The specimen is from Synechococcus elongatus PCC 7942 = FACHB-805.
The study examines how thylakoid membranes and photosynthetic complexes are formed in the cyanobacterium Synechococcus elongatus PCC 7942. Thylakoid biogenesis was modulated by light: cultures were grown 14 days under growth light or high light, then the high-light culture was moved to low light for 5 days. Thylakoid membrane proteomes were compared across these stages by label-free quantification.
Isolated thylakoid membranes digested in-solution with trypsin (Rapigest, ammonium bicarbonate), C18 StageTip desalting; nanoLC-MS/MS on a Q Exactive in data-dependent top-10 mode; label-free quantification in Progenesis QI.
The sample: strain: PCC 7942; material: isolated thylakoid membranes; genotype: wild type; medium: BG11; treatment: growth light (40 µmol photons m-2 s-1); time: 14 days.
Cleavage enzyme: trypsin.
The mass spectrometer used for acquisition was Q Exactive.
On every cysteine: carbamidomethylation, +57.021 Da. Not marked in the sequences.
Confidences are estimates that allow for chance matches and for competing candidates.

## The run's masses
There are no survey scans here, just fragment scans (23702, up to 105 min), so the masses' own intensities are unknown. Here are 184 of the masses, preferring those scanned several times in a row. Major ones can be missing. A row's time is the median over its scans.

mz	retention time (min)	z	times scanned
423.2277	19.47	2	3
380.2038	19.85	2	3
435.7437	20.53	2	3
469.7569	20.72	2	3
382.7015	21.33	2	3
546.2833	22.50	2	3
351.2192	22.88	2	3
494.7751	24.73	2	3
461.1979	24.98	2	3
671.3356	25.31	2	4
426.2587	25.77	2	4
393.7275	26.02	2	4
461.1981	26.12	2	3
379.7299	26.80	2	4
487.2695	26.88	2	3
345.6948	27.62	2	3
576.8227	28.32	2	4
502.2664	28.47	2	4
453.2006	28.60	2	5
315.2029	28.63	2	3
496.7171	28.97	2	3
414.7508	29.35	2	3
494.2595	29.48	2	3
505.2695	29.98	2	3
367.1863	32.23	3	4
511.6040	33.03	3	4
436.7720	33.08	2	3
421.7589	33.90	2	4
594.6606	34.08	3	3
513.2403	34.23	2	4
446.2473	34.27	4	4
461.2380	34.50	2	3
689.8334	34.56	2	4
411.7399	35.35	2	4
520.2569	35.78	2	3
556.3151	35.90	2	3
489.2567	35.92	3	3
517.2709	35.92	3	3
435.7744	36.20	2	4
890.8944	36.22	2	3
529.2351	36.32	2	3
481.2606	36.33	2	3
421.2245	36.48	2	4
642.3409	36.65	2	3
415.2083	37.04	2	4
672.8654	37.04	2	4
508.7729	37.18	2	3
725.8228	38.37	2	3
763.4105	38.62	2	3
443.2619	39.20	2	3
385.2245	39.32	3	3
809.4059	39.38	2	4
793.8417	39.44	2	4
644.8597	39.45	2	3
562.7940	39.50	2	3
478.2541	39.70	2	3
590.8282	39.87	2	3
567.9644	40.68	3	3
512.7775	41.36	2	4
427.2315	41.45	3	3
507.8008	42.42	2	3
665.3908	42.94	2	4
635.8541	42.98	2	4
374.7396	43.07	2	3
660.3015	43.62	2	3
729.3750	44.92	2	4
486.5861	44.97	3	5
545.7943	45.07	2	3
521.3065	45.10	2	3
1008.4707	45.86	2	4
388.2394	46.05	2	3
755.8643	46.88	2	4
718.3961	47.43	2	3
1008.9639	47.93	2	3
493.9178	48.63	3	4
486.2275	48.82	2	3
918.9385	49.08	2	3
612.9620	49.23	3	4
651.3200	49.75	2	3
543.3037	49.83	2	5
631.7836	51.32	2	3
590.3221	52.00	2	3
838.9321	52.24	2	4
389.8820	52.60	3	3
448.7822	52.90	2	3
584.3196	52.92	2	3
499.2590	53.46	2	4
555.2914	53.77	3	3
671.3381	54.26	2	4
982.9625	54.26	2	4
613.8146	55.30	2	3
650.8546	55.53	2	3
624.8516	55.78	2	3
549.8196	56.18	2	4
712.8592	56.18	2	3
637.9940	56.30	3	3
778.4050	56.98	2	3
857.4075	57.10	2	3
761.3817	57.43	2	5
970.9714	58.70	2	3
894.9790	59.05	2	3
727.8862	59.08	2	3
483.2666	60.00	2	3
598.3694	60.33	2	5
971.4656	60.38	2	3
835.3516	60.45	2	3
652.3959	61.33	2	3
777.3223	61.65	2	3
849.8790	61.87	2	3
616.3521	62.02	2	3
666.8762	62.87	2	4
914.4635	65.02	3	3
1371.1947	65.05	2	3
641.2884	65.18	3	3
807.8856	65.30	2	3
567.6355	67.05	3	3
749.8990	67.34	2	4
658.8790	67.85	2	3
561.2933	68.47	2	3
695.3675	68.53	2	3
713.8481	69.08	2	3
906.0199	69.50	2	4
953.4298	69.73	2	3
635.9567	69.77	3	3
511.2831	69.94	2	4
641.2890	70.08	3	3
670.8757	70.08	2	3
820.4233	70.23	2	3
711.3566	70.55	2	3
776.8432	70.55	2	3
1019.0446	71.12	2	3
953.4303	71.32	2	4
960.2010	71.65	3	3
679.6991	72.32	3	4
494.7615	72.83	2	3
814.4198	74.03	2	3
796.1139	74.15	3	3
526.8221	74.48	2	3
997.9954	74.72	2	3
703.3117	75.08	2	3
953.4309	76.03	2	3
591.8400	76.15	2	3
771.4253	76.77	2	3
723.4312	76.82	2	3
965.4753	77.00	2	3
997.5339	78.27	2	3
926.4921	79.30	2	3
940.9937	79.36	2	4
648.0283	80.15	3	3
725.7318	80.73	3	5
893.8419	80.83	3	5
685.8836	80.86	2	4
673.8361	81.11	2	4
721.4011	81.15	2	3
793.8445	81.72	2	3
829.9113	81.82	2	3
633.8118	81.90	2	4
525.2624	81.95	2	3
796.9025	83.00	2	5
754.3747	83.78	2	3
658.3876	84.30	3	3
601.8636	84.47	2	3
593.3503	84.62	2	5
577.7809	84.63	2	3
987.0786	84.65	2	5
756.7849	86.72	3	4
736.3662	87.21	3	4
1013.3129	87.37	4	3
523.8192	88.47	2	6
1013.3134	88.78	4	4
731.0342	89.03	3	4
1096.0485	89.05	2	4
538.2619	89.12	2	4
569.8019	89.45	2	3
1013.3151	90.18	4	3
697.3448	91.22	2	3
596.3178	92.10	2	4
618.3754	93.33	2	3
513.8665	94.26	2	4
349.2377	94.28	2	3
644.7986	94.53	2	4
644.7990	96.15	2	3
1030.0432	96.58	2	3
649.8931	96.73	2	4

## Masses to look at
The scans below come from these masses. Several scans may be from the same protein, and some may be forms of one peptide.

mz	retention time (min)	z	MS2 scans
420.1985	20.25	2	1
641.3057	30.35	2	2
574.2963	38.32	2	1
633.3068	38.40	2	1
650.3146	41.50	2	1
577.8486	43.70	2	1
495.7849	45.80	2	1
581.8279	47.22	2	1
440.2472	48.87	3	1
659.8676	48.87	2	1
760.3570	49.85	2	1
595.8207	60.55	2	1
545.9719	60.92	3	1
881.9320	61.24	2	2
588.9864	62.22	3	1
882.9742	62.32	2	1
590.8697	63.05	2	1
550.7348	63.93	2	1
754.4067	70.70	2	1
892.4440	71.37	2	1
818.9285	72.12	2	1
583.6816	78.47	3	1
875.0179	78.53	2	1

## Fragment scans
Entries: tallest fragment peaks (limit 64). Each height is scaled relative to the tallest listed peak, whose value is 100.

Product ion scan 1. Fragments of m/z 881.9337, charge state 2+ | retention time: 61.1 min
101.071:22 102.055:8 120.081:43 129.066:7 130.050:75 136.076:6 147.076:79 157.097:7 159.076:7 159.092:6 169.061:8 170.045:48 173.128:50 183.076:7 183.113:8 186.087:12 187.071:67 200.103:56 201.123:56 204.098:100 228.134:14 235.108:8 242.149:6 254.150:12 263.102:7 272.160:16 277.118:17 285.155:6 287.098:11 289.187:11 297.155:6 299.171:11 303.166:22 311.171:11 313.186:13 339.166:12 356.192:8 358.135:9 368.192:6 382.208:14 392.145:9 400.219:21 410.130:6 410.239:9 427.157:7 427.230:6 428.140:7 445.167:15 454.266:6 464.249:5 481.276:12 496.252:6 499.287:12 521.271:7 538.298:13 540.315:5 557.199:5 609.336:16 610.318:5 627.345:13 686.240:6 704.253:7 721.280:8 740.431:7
Possible sequences:
- SIAQVGAISAGNDFEVGQ 0.99
Ions assigned:
y_2 204.098
y_1 147.076
y_1-17 130.050
y_2-17 187.071
internal AQ 200.103
b_2 201.123
a_2 173.128
imm F 120.081
y_3 303.166
imm Q 101.071
b_4 400.219
internal FE 277.118
b_7-18 609.336
b_3 272.160
internal QV 228.134
b_4-18 382.208
internal IAQ 313.186
b_6-18 538.298
b_7 627.345
b_5 499.287
y_2-18 186.087
b_3-18 254.150
b_5-18 481.276
internal GND 287.098
internal AQV 299.171
internal AGND 358.135
internal DFE 392.145
internal DF-28 235.108
internal AQVG 356.192
b_2-18 183.113
imm E 102.055
internal VG 157.097
b_8 740.431
y_1-18 129.066
internal DF 263.102
internal SA 159.076
y_3-18 285.155
internal GAI 242.149
b_7-17 610.318

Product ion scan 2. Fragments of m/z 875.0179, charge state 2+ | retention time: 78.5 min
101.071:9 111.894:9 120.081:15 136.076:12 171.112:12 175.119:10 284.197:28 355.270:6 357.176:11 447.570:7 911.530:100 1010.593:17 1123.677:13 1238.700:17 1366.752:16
Possible sequences:
- IGLVQDLVPVLEQVAR 0.99
Ions assigned:
y_8 911.530
b_3 284.197
y_9 1010.593
y_11 1238.700
y_12 1366.752
y_10 1123.677
b_2 171.112
internal QDL 357.176
y_1 175.119
imm Q 101.071

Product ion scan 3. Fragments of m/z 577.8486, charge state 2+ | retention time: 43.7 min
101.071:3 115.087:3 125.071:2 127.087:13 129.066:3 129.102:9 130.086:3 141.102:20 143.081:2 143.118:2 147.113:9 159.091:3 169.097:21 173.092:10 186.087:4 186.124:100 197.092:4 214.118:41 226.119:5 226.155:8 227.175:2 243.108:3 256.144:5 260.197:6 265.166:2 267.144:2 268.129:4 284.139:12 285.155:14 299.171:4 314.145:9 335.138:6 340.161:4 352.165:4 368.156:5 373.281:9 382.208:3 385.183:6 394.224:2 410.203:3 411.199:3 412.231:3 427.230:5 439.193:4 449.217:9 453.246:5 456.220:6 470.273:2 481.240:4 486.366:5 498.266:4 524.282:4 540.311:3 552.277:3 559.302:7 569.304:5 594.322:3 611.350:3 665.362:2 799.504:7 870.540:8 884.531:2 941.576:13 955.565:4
Possible sequences:
- NVAAGANAILLK 0.98
Ions assigned:
a_2 186.124
b_2 214.118
b_3 285.155
y_10 941.576
internal AGAN 314.145
y_1-18 129.102
y_3 373.281
y_1 147.113
y_9 870.540
y_8 799.504
y_2 260.197
y_4 486.366
b_3-17 268.129
internal AN 186.087
b_2-17 197.092
internal NAI 299.171
internal GAN 243.108
internal AA-28 115.087
y_1-17 130.086
internal AG 129.066
internal AG-28 101.071
internal AA 143.081
internal IL 227.175
b_3-18 267.144

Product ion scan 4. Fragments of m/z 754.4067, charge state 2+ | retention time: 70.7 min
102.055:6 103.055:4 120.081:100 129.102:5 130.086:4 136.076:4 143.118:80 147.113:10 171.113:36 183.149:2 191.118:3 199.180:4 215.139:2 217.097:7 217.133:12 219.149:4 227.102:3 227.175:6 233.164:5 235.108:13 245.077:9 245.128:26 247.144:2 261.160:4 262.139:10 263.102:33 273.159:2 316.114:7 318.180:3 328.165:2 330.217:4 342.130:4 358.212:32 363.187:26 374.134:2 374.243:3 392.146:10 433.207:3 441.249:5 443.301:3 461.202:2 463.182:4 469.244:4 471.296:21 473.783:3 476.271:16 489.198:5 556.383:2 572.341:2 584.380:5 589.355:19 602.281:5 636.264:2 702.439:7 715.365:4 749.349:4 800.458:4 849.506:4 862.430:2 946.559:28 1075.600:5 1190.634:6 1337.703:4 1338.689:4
Possible sequences:
- AVFDEPFILITDK 0.99
Ions assigned:
imm F 120.081
a_2 143.118
b_2 171.113
internal FD 263.102
internal PFI 358.212
y_8 946.559
y_3 363.187
internal PF 245.128
internal PFIL 471.296
y_5 589.355
y_4 476.271
internal FD-28 235.108
internal PF-28 217.133
y_2 262.139
y_1 147.113
internal FDE 392.146
internal DE 245.077
y_6 702.439
y_10 1190.634
imm E 102.055
internal IL 227.175
internal PFILI 584.380
internal FI-28 233.164
y_9 1075.600
y_1-18 129.102
internal FDEP 489.198
internal VF-28 219.149
internal IL-28 199.180
y_11 1337.703
y_7 849.506
internal DEP 342.130
y_1-17 130.086
internal FI 261.160
y_8^2 473.783
internal FIL 374.243
b_3 318.180
internal EP 227.102
b_4 433.207
internal VF 247.144
internal IT 215.139
internal FDE-18 374.134

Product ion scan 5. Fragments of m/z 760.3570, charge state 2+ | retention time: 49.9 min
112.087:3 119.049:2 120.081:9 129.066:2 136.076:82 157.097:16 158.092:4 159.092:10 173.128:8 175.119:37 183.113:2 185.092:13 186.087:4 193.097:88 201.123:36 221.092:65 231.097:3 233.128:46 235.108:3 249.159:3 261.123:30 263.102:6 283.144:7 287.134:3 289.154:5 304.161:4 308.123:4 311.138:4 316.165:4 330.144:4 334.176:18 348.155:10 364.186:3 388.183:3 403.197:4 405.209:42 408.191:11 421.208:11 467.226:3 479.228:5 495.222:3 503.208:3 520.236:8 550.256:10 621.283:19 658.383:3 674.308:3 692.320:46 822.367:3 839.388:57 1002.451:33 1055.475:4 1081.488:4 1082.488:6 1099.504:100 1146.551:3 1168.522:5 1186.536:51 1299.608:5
Possible sequences:
- GYISPYFATDTER 0.99
Ions assigned:
y_9 1099.504
a_2 193.097
imm Y 136.076
b_2 221.092
y_7 839.388
y_10 1186.536
internal PY-28 233.128
y_6 692.320
y_3 405.209
y_1 175.119
internal IS 201.123
y_8 1002.451
internal PY 261.123
y_5 621.283
b_3 334.176
internal SP-28 157.097
internal SP 185.092
b_4 421.208
internal PYF 408.191
internal SPY 348.155
y_9^2 550.256
imm F 120.081
internal IS-28 173.128
y_4 520.236
internal YF-28 283.144
y_9-17 1082.488
y_10-18 1168.522
internal PYFA 479.228
internal SPY-18 330.144
y_2 304.161
b_4-18 403.197
internal YF 311.138
b_3-18 316.165
y_9-18 1081.488
y_1-17 158.092
internal TE 231.097
y_7-17 822.367
internal YIS 364.186
internal SPYF 495.222
y_4-17 503.208
y_3-17 388.183
y_2-17 287.134
imm R-17 112.087
y_6-18 674.308
internal IS-18 183.113

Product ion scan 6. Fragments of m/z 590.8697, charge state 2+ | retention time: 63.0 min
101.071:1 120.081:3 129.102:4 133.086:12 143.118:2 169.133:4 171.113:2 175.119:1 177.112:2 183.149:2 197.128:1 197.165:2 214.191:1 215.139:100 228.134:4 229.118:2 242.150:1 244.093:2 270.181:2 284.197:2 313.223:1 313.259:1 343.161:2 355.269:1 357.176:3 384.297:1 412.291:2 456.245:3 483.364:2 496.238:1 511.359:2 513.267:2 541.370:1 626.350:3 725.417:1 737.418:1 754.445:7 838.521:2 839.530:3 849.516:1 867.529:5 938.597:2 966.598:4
Possible sequences:
- KIGLVQDLVPV 0.99
Ions assigned:
y_2 215.139
b_7 754.445
b_8 867.529
b_9 966.598
internal VQ 228.134
internal QDL 357.176
a_8 839.530
internal LVQD 456.245
internal QD 244.093
b_5 511.359
internal VQD 343.161
a_5 483.364
b_4 412.291
internal IGL 284.197
a_9 938.597
internal DL 229.118
internal IG 171.113
internal IG-28 143.118
internal GLV 270.181
b_7-17 737.418
b_8-18 849.516
a_2 214.191
y_2-18 197.128
imm Q 101.071
a_4 384.297

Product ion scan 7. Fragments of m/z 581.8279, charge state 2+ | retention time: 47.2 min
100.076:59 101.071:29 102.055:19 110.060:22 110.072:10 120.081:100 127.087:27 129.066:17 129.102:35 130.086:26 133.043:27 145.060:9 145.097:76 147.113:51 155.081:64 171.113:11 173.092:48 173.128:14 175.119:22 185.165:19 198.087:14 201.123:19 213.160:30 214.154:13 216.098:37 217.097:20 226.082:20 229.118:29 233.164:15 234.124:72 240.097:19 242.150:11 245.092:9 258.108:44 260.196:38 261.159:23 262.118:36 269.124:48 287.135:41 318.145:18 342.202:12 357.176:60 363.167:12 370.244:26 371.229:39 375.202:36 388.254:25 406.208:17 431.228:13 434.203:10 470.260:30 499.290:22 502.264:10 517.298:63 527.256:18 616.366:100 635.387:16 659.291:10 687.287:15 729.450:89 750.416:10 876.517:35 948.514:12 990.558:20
Possible sequences:
- ATNFLVEQIK 0.99
Ions assigned:
y_5 616.366
imm F 120.081
y_6 729.450
a_2 145.097
internal NF-28 234.124
b_2-18 155.081
y_4 517.298
internal VEQ 357.176
y_1 147.113
b_2 173.092
b_3-18 269.124
internal EQ 258.108
b_3 287.135
y_3-17 371.229
y_2 260.196
internal TN 216.098
internal NFL 375.202
internal NF 262.118
y_7 876.517
y_1-18 129.102
internal LVEQ 470.260
internal LV 213.160
internal VE 229.118
imm Q 101.071
y_1-17 130.086
y_3-18 370.244
y_3 388.254
internal FL 261.159
y_4-18 499.290
y_8 990.558
internal LV-28 185.165
imm E 102.055
internal EQ-18 240.097
internal VE-28 201.123
a_4 406.208
internal FL-28 233.164
internal TN-18 198.087
internal QI-28 214.154
internal LVE 342.202
internal TNF 363.167
internal QI 242.150
b_4 434.203

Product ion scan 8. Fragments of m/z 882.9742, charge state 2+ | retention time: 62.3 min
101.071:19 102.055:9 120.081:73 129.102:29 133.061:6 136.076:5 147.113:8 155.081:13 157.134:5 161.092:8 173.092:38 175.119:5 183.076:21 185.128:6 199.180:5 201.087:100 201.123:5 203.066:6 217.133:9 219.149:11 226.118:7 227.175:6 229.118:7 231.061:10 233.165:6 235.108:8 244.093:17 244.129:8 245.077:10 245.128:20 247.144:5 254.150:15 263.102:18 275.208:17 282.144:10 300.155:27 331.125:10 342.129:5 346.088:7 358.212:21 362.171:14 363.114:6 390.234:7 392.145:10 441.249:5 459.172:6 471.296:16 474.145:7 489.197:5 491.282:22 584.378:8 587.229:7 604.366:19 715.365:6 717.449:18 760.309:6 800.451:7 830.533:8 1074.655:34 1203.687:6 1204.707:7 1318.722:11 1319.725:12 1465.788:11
Possible sequences:
- EAVFDEPFILITDKK 0.99
Ions assigned:
b_2 201.087
imm F 120.081
a_2 173.092
y_9 1074.655
y_1-18 129.102
b_3 300.155
y_4 491.282
internal PFI 358.212
b_2-18 183.076
internal PF 245.128
y_5 604.366
internal FD 263.102
y_6 717.449
y_2 275.208
internal PFIL 471.296
internal VFD 362.171
y_11 13C 1319.725
y_12 1465.788
y_11 1318.722
internal VF-28 219.149
internal DE 245.077
b_3-18 282.144
internal FDE 392.145
a_1 102.055
internal PF-28 217.133
internal PFILI 584.378
internal FD-28 235.108
y_7 830.533
y_1 147.113
internal DK 244.129
y_3 390.234
y_10 1203.687
internal IL 227.175
internal FDEP 489.197
internal VF 247.144
internal DEP 342.129
internal IL-28 199.180

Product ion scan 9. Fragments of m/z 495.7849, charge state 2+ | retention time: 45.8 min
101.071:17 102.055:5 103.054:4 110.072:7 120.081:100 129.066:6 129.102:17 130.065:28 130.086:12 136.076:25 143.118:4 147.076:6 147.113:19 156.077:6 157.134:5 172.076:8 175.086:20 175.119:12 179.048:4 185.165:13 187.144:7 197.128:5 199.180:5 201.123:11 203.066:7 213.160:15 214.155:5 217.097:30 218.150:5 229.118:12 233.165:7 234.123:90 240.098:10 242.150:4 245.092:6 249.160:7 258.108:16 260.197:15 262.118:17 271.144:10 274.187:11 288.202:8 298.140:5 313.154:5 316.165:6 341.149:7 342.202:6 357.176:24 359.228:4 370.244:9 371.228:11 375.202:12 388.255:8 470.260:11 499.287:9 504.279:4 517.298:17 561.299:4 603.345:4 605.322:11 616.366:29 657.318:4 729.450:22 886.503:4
Relative to scan 7, this peptide measures about 172.09 Da lighter. Shared peaks include that scan's y_1, y_2, y_3, y_4, y_5 and y_6. Shifted by that mass: that scan's b_4 to 262.118 (b_2 here).
Possible sequences:
- NFLVEQIK 0.99
Ions assigned:
imm F 120.081
a_2 234.123
y_5 616.366
internal VEQ 357.176
y_6 729.450
y_1 147.113
y_1-18 129.102
b_2 262.118
imm Q 101.071
y_4 517.298
internal EQ 258.108
internal LV 213.160
y_2 260.197
internal LV-28 185.165
y_1-17 130.086
internal VE 229.118
b_3 375.202
internal LVEQ 470.260
internal VE-28 201.123
y_3-17 371.228
internal EQ-18 240.098
y_3-18 370.244
y_4-18 499.287
y_3 388.255
b_2-17 245.092
internal LVE 342.202
imm E 102.055
internal QI-28 214.155
internal QI 242.150

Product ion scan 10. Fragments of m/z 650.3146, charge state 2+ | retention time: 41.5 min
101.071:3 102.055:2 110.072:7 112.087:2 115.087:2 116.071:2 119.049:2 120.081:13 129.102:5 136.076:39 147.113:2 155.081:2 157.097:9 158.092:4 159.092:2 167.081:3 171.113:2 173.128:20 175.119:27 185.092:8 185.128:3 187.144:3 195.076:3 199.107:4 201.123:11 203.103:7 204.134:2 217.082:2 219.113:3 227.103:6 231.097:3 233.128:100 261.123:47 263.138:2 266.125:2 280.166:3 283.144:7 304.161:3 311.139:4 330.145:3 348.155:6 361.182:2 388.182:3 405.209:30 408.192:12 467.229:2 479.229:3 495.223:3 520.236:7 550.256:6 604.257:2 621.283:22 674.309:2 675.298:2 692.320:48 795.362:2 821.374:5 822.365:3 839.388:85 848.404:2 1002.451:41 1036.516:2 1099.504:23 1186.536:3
Against scan 5, the neutral mass is about 220.08 Da lighter. Shared peaks include scan 5's y_4, y_5, y_6, y_7, y_8, y_9, y_9^2 and y_10. Moved by the same mass: scan 5's b_4 to 201.123 (b_2 here).
Possible sequences:
- ISPYFATDTER 0.99
Ions assigned:
internal PY-28 233.128
y_7 839.388
y_6 692.320
internal PY 261.123
y_8 1002.451
imm Y 136.076
y_3 405.209
y_1 175.119
y_9 1099.504
y_5 621.283
a_2 173.128
imm F 120.081
internal PYF 408.192
b_2 201.123
internal SP-28 157.097
internal SP 185.092
internal YF-28 283.144
y_4 520.236
internal TE-28 203.103
internal SPY 348.155
y_9^2 550.256
y_7-18 821.374
y_1-17 158.092
internal YF 311.139
y_10 1186.536
b_3-18 280.166
internal PYFA 479.229
internal FA 219.113
y_2 304.161
internal TE 231.097
internal SP-18 167.081
internal SPYF 495.223
internal SPY-18 330.145
y_7-17 822.365
y_3-17 388.182
imm R-17 112.087
internal TD 217.082
y_6-17 675.298
y_5-17 604.257
y_6-18 674.309
imm E 102.055

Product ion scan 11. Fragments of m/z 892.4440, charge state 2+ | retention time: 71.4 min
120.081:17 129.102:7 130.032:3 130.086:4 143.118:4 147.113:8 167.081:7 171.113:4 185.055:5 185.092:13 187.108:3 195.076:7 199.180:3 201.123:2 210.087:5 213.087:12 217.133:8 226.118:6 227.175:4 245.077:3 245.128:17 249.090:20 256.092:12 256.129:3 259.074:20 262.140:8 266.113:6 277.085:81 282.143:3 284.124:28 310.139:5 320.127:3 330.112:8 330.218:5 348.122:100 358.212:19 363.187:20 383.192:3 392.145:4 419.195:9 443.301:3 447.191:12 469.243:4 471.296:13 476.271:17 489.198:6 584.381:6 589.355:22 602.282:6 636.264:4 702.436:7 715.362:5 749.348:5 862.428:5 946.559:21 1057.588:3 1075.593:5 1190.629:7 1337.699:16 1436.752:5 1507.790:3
Against scan 4, the neutral mass is about 276.07 Da heavier. Shared peaks include scan 4's y_3, y_4, y_5, y_6, y_8, y_9, y_10 and y_11. Moved by the same mass: that scan's b_2 to 447.191 (b_4 here).
Possible sequences:
- M(ox)EAVFDEPFILITDK 0.99
Ions assigned:
b_3 348.122
b_2 277.085
b_3-64 284.124
y_5 589.355
y_8 946.559
a_2 249.090
b_2-18 259.074
y_3 363.187
internal PFI 358.212
internal PF 245.128
y_4 476.271
imm F 120.081
y_11 1337.699
internal PFIL 471.296
b_4 447.191
b_2-64 213.087
a_4 419.195
y_1 147.113
b_3-18 330.112
internal PF-28 217.133
y_2 262.140
y_6 702.436
y_1-18 129.102
y_10 1190.629
internal FDEP 489.198
internal PFILI 584.381
y_9 1075.593
internal FDE 392.145
internal AV 171.113
internal IL 227.175
y_1-17 130.086
internal AV-28 143.118
y_9-18 1057.588
internal IL-28 199.180
b_4-64 383.192
internal DE 245.077
a_3 320.127
y_13 1507.790

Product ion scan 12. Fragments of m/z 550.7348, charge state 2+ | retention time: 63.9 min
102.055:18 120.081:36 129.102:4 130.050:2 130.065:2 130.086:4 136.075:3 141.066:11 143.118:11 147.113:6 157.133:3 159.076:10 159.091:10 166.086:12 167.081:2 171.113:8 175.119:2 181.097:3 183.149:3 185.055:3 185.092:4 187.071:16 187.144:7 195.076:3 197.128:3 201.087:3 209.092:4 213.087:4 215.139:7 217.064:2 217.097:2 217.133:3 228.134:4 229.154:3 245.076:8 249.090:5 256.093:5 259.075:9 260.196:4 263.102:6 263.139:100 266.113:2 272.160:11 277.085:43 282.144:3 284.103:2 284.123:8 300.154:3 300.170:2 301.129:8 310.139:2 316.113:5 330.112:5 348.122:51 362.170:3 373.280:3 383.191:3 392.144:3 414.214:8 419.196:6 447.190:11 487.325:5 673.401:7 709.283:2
Against scan 11, the neutral mass is about 683.42 Da lighter. Recurring here: that scan's b_2, b_3 and b_4. Moved by the same mass: scan 11's y_8 to 263.139 (y_2 here).
Possible sequences:
- M(ox)EAVFDEPF 0.99
Ions assigned:
y_2 263.139
b_3 348.122
b_2 277.085
imm F 120.081
imm E 102.055
y_1 166.086
internal AV-28 143.118
b_4 447.190
b_2-18 259.075
internal AV 171.113
internal DE 245.076
b_3-64 284.123
a_4 419.196
internal FD 263.102
a_2 249.090
b_3-18 330.112
b_2-64 213.087
internal VFD 362.170
internal EAV-18 282.144
internal FDE 392.144
internal EA 201.087
internal EAV 300.154
b_4-64 383.191
b_6 709.283

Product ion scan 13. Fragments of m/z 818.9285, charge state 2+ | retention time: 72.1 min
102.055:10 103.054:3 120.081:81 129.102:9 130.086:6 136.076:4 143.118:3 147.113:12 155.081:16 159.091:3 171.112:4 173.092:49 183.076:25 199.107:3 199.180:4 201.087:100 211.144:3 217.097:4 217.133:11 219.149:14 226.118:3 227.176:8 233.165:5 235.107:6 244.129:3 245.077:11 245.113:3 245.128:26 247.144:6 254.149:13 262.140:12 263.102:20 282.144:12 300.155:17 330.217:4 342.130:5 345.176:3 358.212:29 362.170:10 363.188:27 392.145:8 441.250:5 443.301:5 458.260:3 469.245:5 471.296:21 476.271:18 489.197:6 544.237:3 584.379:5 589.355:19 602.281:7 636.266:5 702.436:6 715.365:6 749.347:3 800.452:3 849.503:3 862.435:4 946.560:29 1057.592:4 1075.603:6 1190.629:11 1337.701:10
Relative to scan 8, the neutral mass is about 128.09 Da lighter. Shared peaks include that scan's b_2, b_3 and y_1. Shifted by that mass: scan 8's y_3 to 262.140 (y_2 here), y_4 to 363.188 (y_3 here), y_5 to 476.271 (y_4 here), y_6 to 589.355 (y_5 here), y_7 to 702.436 (y_6 here).
Possible sequences:
- EAVFDEPFILITDK 0.99
Ions assigned:
b_2 201.087
imm F 120.081
a_2 173.092
y_8 946.560
internal PFI 358.212
y_3 363.188
internal PF 245.128
b_2-18 183.076
internal PFIL 471.296
internal FD 263.102
y_5 589.355
y_4 476.271
b_3 300.155
internal VF-28 219.149
y_2 262.140
b_3-18 282.144
y_1 147.113
y_10 1190.629
internal PF-28 217.133
internal DE 245.077
internal VFD 362.170
y_11 1337.701
a_1 102.055
y_1-18 129.102
internal FDE 392.145
internal IL 227.176
internal FDEP 489.197
y_9 1075.603
internal FD-28 235.107
internal VF 247.144
y_1-17 130.086
y_6 702.436
internal PFILI 584.379
internal DEP 342.130
internal IL-28 199.180
y_9-18 1057.592
internal AV 171.112
y_7 849.503
y_2-17 245.113
internal AV-28 143.118
y_2-18 244.129
y_3-18 345.176
b_5-18 544.237
y_4-18 458.260

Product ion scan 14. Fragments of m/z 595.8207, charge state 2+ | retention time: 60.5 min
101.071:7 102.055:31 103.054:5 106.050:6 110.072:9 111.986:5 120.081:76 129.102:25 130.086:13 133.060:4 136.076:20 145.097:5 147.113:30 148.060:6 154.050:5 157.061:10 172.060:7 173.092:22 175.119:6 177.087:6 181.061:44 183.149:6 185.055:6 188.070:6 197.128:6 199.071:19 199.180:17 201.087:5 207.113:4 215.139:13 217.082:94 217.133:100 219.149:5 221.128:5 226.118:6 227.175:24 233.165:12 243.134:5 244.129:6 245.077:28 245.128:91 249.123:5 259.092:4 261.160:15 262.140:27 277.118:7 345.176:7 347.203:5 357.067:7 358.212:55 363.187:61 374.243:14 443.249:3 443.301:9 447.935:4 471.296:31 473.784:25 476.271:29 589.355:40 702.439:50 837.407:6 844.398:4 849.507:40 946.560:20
Against scan 4, this peptide measures about 317.17 Da lighter. Recurring here: that scan's y_2, y_3, y_4, y_5, y_6, y_7, y_8 and y_8^2.
Possible sequences:
- DEPFILITDK 0.99
Ions assigned:
internal PF-28 217.133
a_2 217.082
internal PF 245.128
imm F 120.081
y_3 363.187
internal PFI 358.212
y_6 702.439
y_5 589.355
y_7 849.507
imm E 102.055
internal PFIL 471.296
y_1 147.113
y_4 476.271
b_2 245.077
y_2 262.140
y_8^2 473.784
y_1-18 129.102
internal IL 227.175
y_8 946.560
internal IL-28 199.180
internal FI 261.160
internal FIL 374.243
y_1-17 130.086
internal IT 215.139
internal FI-28 233.165
y_3-18 345.176
y_2-18 244.129
internal IT-18 197.128
internal LITD 443.249

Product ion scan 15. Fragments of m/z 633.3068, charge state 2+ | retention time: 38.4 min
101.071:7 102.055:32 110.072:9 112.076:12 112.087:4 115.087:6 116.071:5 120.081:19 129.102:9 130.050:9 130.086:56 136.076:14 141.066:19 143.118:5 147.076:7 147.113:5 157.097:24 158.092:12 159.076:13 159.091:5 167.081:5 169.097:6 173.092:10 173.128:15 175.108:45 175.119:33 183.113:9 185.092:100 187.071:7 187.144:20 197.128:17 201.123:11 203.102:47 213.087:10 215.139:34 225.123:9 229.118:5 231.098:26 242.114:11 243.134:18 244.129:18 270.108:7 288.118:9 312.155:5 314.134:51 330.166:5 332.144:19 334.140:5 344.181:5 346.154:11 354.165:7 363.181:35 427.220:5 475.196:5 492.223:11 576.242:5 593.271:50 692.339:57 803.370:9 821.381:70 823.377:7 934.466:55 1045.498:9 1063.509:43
Possible sequences:
- TTELEVTEGMR 0.99
Ions assigned:
b_2-18 185.092
y_7 821.381
y_6 692.339
y_8 934.466
b_3-18 314.134
y_5 593.271
b_2 203.102
a_2 175.108
y_9 1063.509
y_3 363.181
internal EL-28 215.139
y_1 175.119
imm E 102.055
internal TE 231.098
b_3 332.144
internal EL 243.134
internal VT-28 173.128
internal EG-28 159.076
y_1-17 158.092
internal VT 201.123
y_3-17 346.154
y_4 492.223
internal TE-18 213.087
y_7-18 803.370
internal VT-18 183.113
internal TEG 288.118
y_9-18 1045.498
internal EL-18 225.123
internal TEG-18 270.108
internal EG 187.071
internal EV 229.118
y_4-17 475.196
internal EVT-18 312.155
y_5-17 576.242
internal TEL 344.181
b_4-18 427.220
internal EVT 330.166
imm R-17 112.087

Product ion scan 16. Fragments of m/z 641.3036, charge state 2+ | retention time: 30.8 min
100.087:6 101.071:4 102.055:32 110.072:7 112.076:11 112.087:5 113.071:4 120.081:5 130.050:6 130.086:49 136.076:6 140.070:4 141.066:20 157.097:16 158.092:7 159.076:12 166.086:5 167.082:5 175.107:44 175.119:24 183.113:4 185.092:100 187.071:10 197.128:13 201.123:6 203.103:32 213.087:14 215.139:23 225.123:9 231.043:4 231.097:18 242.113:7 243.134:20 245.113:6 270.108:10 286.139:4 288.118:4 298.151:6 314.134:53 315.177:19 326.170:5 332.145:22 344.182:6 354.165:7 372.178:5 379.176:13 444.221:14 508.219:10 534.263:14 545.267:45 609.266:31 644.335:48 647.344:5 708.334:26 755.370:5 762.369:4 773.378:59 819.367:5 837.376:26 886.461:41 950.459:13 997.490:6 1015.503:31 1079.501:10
Compared with scan 15, the neutral mass is about 15.99 Da heavier. Shared peaks include that scan's b_2, b_3 and y_1. Moved by the same mass: that scan's y_3 to 379.176, y_4 to 508.219, y_5 to 609.266, y_6 to 708.334, y_7 to 837.376.
Possible sequences:
- TTELEVTEGM(ox)R 0.99
Ions assigned:
b_2-18 185.092
y_7-64 773.378
b_3-18 314.134
y_6-64 644.335
y_5-64 545.267
a_2 175.107
y_8-64 886.461
imm E 102.055
b_2 203.103
y_5 609.266
y_9-64 1015.503
y_6 708.334
y_7 837.376
y_1 175.119
b_3 332.145
y_3-64 315.177
y_4-64 444.221
y_8 950.459
y_3 379.176
y_4 508.219
internal TEG-18 270.108
y_9 1079.501
internal ELE-18 354.165
y_1-17 158.092
internal TEL 344.182
internal ELE 372.178
y_7-18 819.367
internal TEL-18 326.170
imm R-17 112.087
internal TEG 288.118

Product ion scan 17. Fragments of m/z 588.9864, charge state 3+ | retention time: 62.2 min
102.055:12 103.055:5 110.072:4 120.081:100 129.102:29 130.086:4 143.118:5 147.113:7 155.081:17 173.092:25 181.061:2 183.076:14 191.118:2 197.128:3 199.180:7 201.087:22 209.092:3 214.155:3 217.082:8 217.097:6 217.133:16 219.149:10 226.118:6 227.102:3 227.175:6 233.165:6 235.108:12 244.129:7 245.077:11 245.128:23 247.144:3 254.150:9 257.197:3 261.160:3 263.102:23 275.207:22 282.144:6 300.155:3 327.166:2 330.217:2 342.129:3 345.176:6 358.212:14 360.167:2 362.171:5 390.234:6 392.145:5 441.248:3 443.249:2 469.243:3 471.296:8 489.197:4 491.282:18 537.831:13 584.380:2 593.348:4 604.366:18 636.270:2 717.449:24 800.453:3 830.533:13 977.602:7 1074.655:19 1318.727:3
The same neutral mass as scan 8, at another charge and at about the same time. Shared peaks include scan 8's y_2, y_3, y_4, y_5, y_6, y_7, y_9 and y_11.
Possible sequences:
- EAVFDEPFILITDKK 0.99
Ions assigned:
imm F 120.081
y_1-18 129.102
a_2 173.092
y_6 717.449
internal PF 245.128
internal FD 263.102
b_2 201.087
y_2 275.207
y_9 1074.655
y_4 491.282
y_5 604.366
internal PF-28 217.133
b_2-18 183.076
internal PFI 358.212
y_7 830.533
y_9^2 537.831
a_1 102.055
internal FD-28 235.108
internal DE 245.077
internal VF-28 219.149
internal PFIL 471.296
internal TD 217.082
y_8 977.602
internal IL-28 199.180
internal DK 244.129
y_1 147.113
internal IL 227.175
internal FI-28 233.165
internal TDK 345.176
y_3 390.234
b_3-18 282.144
internal VFD 362.171
internal FDE 392.145
internal FDEP 489.197
y_10-18^2 593.348
y_1-17 130.086
internal DEP 342.129
b_3 300.155
internal VF 247.144
internal EP-18 209.092
y_11 1318.727
y_2-18 257.197
internal EP 227.102
internal FI 261.160
internal LITD 443.249
internal TDK-18 327.166
internal PFILI 584.380

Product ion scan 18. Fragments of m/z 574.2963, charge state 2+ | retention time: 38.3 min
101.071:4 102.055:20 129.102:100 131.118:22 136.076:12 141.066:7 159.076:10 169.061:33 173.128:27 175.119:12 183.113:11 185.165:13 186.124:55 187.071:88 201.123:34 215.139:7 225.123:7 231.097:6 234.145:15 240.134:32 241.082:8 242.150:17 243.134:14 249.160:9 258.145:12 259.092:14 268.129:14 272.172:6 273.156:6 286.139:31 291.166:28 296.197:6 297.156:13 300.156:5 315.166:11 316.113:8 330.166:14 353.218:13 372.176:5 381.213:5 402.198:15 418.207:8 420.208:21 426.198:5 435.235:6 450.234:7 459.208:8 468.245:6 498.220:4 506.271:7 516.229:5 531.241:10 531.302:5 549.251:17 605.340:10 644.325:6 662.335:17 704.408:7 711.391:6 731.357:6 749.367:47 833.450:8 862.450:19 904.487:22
Possible sequences:
- EGVISLEEGKS 0.99
Ions assigned:
b_2 187.071
internal GK 186.124
y_7 749.367
internal IS 201.123
b_2-18 169.061
b_3 286.139
y_3 291.166
internal IS-28 173.128
y_4 420.208
a_1 102.055
y_8 862.450
y_6 662.335
y_5 549.251
y_4-18 402.198
y_2 234.145
internal SLE 330.166
internal EE 259.092
internal LE 243.134
b_3-18 268.129
internal EGK-18 297.156
a_3 258.145
internal EGK 315.166
internal IS-18 183.113
a_2 159.076
y_5-18 531.241
internal EE-18 241.082
internal EEG 316.113
internal SLEE 459.208
internal LE-18 225.123
internal LE-28 215.139
y_7-18 731.357
internal EE-28 231.097
y_3-18 273.156
b_5-18 468.245
y_6-18 644.325
internal LEE 372.176
b_4-18 381.213

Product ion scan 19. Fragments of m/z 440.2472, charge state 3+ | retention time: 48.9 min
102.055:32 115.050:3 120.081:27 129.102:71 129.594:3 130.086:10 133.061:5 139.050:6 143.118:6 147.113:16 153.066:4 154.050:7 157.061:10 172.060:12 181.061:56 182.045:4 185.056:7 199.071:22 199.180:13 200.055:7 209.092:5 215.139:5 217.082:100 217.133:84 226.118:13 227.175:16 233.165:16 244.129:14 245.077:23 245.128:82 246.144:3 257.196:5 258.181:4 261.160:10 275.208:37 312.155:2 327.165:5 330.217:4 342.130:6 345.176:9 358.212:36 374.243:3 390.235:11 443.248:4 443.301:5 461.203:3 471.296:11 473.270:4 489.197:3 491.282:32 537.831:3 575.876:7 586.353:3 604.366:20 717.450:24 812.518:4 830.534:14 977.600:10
Against scan 14, this peptide measures about 128.09 Da heavier. Shared peaks include scan 14's b_2 and y_1. Shifted by that mass: that scan's y_2 to 390.235 (y_3 here), y_3 to 491.282 (y_4 here), y_4 to 604.366 (y_5 here), y_5 to 717.450 (y_6 here), y_6 to 830.534 (y_7 here).
Possible sequences:
- DEPFILITDKK 0.99
Ions assigned:
a_2 217.082
y_1-18 129.102
y_2 275.208
internal PFI 358.212
y_4 491.282
imm E 102.055
imm F 120.081
y_6 717.450
b_2 245.077
y_5 604.366
y_1 147.113
y_7 830.534
internal PFIL 471.296
y_3 390.235
y_8 977.600
y_1-17 130.086
internal TDK 345.176
b_3 342.130
internal TDK-18 327.165
y_2-18 257.196
y_4-18 473.270
y_2-17 258.181
internal LITD 443.248
y_7-18 812.518
b_4 489.197
y_2-17^2 129.594
a_4 461.203
y_5-18 586.353
internal FIL 374.243
y_9^2 537.831
y_4^2 246.144

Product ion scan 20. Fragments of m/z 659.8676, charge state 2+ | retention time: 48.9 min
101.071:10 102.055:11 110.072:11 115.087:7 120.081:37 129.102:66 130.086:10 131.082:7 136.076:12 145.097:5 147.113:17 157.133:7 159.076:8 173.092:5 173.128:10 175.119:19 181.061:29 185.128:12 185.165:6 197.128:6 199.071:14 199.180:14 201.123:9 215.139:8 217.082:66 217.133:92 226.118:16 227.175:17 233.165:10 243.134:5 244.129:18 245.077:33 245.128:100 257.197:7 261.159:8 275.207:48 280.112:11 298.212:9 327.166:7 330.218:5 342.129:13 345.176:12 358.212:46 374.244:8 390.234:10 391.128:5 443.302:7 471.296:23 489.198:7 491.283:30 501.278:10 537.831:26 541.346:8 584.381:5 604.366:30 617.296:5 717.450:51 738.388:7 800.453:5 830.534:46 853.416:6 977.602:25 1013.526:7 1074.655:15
Same neutral mass as scan 19, in a different charge state and at about the same time. Recurring here: that scan's y_2, y_3, y_4, y_5, y_6, y_7, y_8 and y_9^2.
Possible sequences:
- DEPFILITDKK 0.99
Ions assigned:
a_2 217.082
y_1-18 129.102
y_6 717.450
y_2 275.207
y_7 830.534
internal PFI 358.212
imm F 120.081
b_2 245.077
y_4 491.283
y_5 604.366
y_9^2 537.831
y_8 977.602
internal PFIL 471.296
y_1 147.113
y_9 1074.655
b_3 342.129
internal TDK 345.176
imm E 102.055
y_3 390.234
y_1-17 130.086
internal FIL 374.244
b_4 489.198
y_2-18 257.197
internal TDK-18 327.166
internal PFILI 584.381

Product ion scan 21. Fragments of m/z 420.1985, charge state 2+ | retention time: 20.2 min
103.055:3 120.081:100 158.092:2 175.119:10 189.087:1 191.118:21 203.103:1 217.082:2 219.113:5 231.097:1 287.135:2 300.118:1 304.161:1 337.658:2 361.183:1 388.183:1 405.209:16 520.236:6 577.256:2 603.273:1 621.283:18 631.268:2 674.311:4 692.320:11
Compared with scan 10, this peptide measures about 460.23 Da lighter. Shared peaks include scan 10's y_1, y_2, y_3, y_4, y_5 and y_6.
Possible sequences:
- FATDTER 0.99
Ions assigned:
imm F 120.081
a_2 191.118
y_5 621.283
y_3 405.209
y_6 692.320
y_1 175.119
y_4 520.236
b_2 219.113
y_6-18 674.311
internal TD 217.082
y_1-17 158.092
y_2-17 287.135
y_6-18^2 337.658
internal TE 231.097
y_3-17 388.183
y_5-18 603.273
internal TD-28 189.087
y_2 304.161
internal TE-28 203.103

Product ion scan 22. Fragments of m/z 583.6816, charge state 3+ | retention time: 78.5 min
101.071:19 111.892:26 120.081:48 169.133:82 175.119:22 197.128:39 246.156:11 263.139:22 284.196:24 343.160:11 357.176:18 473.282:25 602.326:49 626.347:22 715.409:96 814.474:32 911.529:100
The same neutral mass as scan 2, in a different charge state and at about the same time. The peaks in common include that scan's b_3, y_1 and y_8.
Possible sequences:
- IGLVQDLVPVLEQVAR 0.99
Ions assigned:
y_8 911.529
y_6 715.409
internal VP-28 169.133
y_5 602.326
internal VP 197.128
y_7 814.474
y_4 473.282
b_3 284.196
y_1 175.119
b_6 626.347
imm Q 101.071
internal QDL 357.176
internal VQD 343.160
y_2 246.156

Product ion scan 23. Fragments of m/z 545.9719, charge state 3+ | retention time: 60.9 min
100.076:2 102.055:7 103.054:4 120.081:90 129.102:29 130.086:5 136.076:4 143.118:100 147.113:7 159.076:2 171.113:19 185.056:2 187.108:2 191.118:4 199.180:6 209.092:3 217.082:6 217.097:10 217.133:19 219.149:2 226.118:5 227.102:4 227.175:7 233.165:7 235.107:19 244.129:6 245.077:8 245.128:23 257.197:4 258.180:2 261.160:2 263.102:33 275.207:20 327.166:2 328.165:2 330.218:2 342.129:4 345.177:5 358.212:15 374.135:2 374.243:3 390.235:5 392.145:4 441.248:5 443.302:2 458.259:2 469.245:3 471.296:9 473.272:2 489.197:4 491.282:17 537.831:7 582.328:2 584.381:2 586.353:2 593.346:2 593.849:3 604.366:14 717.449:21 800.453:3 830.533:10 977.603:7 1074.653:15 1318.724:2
Compared with scan 4, the neutral mass is about 128.10 Da heavier. The peaks in common include that scan's b_2 and y_1. Shifted by that mass: that scan's y_2 to 390.235 (y_3 here), y_3 to 491.282 (y_4 here), y_4 to 604.366 (y_5 here), y_5 to 717.449 (y_6 here), y_6 to 830.533 (y_7 here).
Possible sequences:
- AVFDEPFILITDKK 0.99
Ions assigned:
a_2 143.118
imm F 120.081
internal FD 263.102
y_1-18 129.102
internal PF 245.128
y_6 717.449
y_2 275.207
internal FD-28 235.107
internal PF-28 217.133
b_2 171.113
y_4 491.282
internal PFI 358.212
y_9 1074.653
y_5 604.366
y_7 830.533
internal PFIL 471.296
internal DE 245.077
imm E 102.055
y_1 147.113
internal FI-28 233.165
y_9^2 537.831
internal IL 227.175
y_8 977.603
internal DK 244.129
internal TD 217.082
internal IL-28 199.180
internal TDK 345.177
y_3 390.235
y_1-17 130.086
internal EP 227.102
internal FDEP 489.197
internal DEP 342.129
internal FDE 392.145
y_2-18 257.197
internal EP-18 209.092
internal FIL 374.243
y_10-18^2 13C 593.849
y_10-18^2 593.346
internal FI 261.160
y_4-18 473.272
y_11 1318.724
internal TDK-18 327.166
internal PFILI 584.381
y_2-17 258.180
y_3-17^2 187.108
internal ITDK 458.259
y_5-18 586.353
internal FDE-18 374.135

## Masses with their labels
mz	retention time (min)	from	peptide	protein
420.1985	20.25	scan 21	FATDTER	groEL
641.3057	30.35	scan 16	TTELEVTEGM(ox)R	groEL
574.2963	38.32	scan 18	EGVISLEEGKS	groEL
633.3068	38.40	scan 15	TTELEVTEGMR	groEL
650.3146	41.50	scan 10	ISPYFATDTER	groEL
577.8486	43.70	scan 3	NVAAGANAILLK	groEL
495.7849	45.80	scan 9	NFLVEQIK	groEL
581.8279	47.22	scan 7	ATNFLVEQIK	groEL
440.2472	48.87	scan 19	DEPFILITDKK	groEL
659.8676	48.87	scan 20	DEPFILITDKK	groEL
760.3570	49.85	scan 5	GYISPYFATDTER	groEL
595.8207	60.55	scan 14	DEPFILITDK	groEL
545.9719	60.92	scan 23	AVFDEPFILITDKK	groEL
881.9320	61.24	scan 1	SIAQVGAISAGNDFEVGQ	groEL
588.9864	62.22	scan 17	EAVFDEPFILITDKK	groEL
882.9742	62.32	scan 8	EAVFDEPFILITDKK	groEL
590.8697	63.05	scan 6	KIGLVQDLVPV	groEL
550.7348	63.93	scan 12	M(ox)EAVFDEPF	groEL
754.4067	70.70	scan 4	AVFDEPFILITDK	groEL
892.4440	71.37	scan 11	M(ox)EAVFDEPFILITDK	groEL
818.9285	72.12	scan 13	EAVFDEPFILITDK	groEL
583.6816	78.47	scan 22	IGLVQDLVPVLEQVAR	groEL
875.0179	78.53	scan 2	IGLVQDLVPVLEQVAR	groEL

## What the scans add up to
- Scans 1, 2, 3, 4, 5, 6, 7, 8, 9, 10, 11, 12, 13, 14, 15, 16, 17, 18, 19, 20, 21, 22 and 23: 19 peptides of Chaperonin GroEL (groEL, P22879). These scans cover residues 105-116, 122-131, 142-159, 171-181, 183-193 and 197-241 of its 544 residues.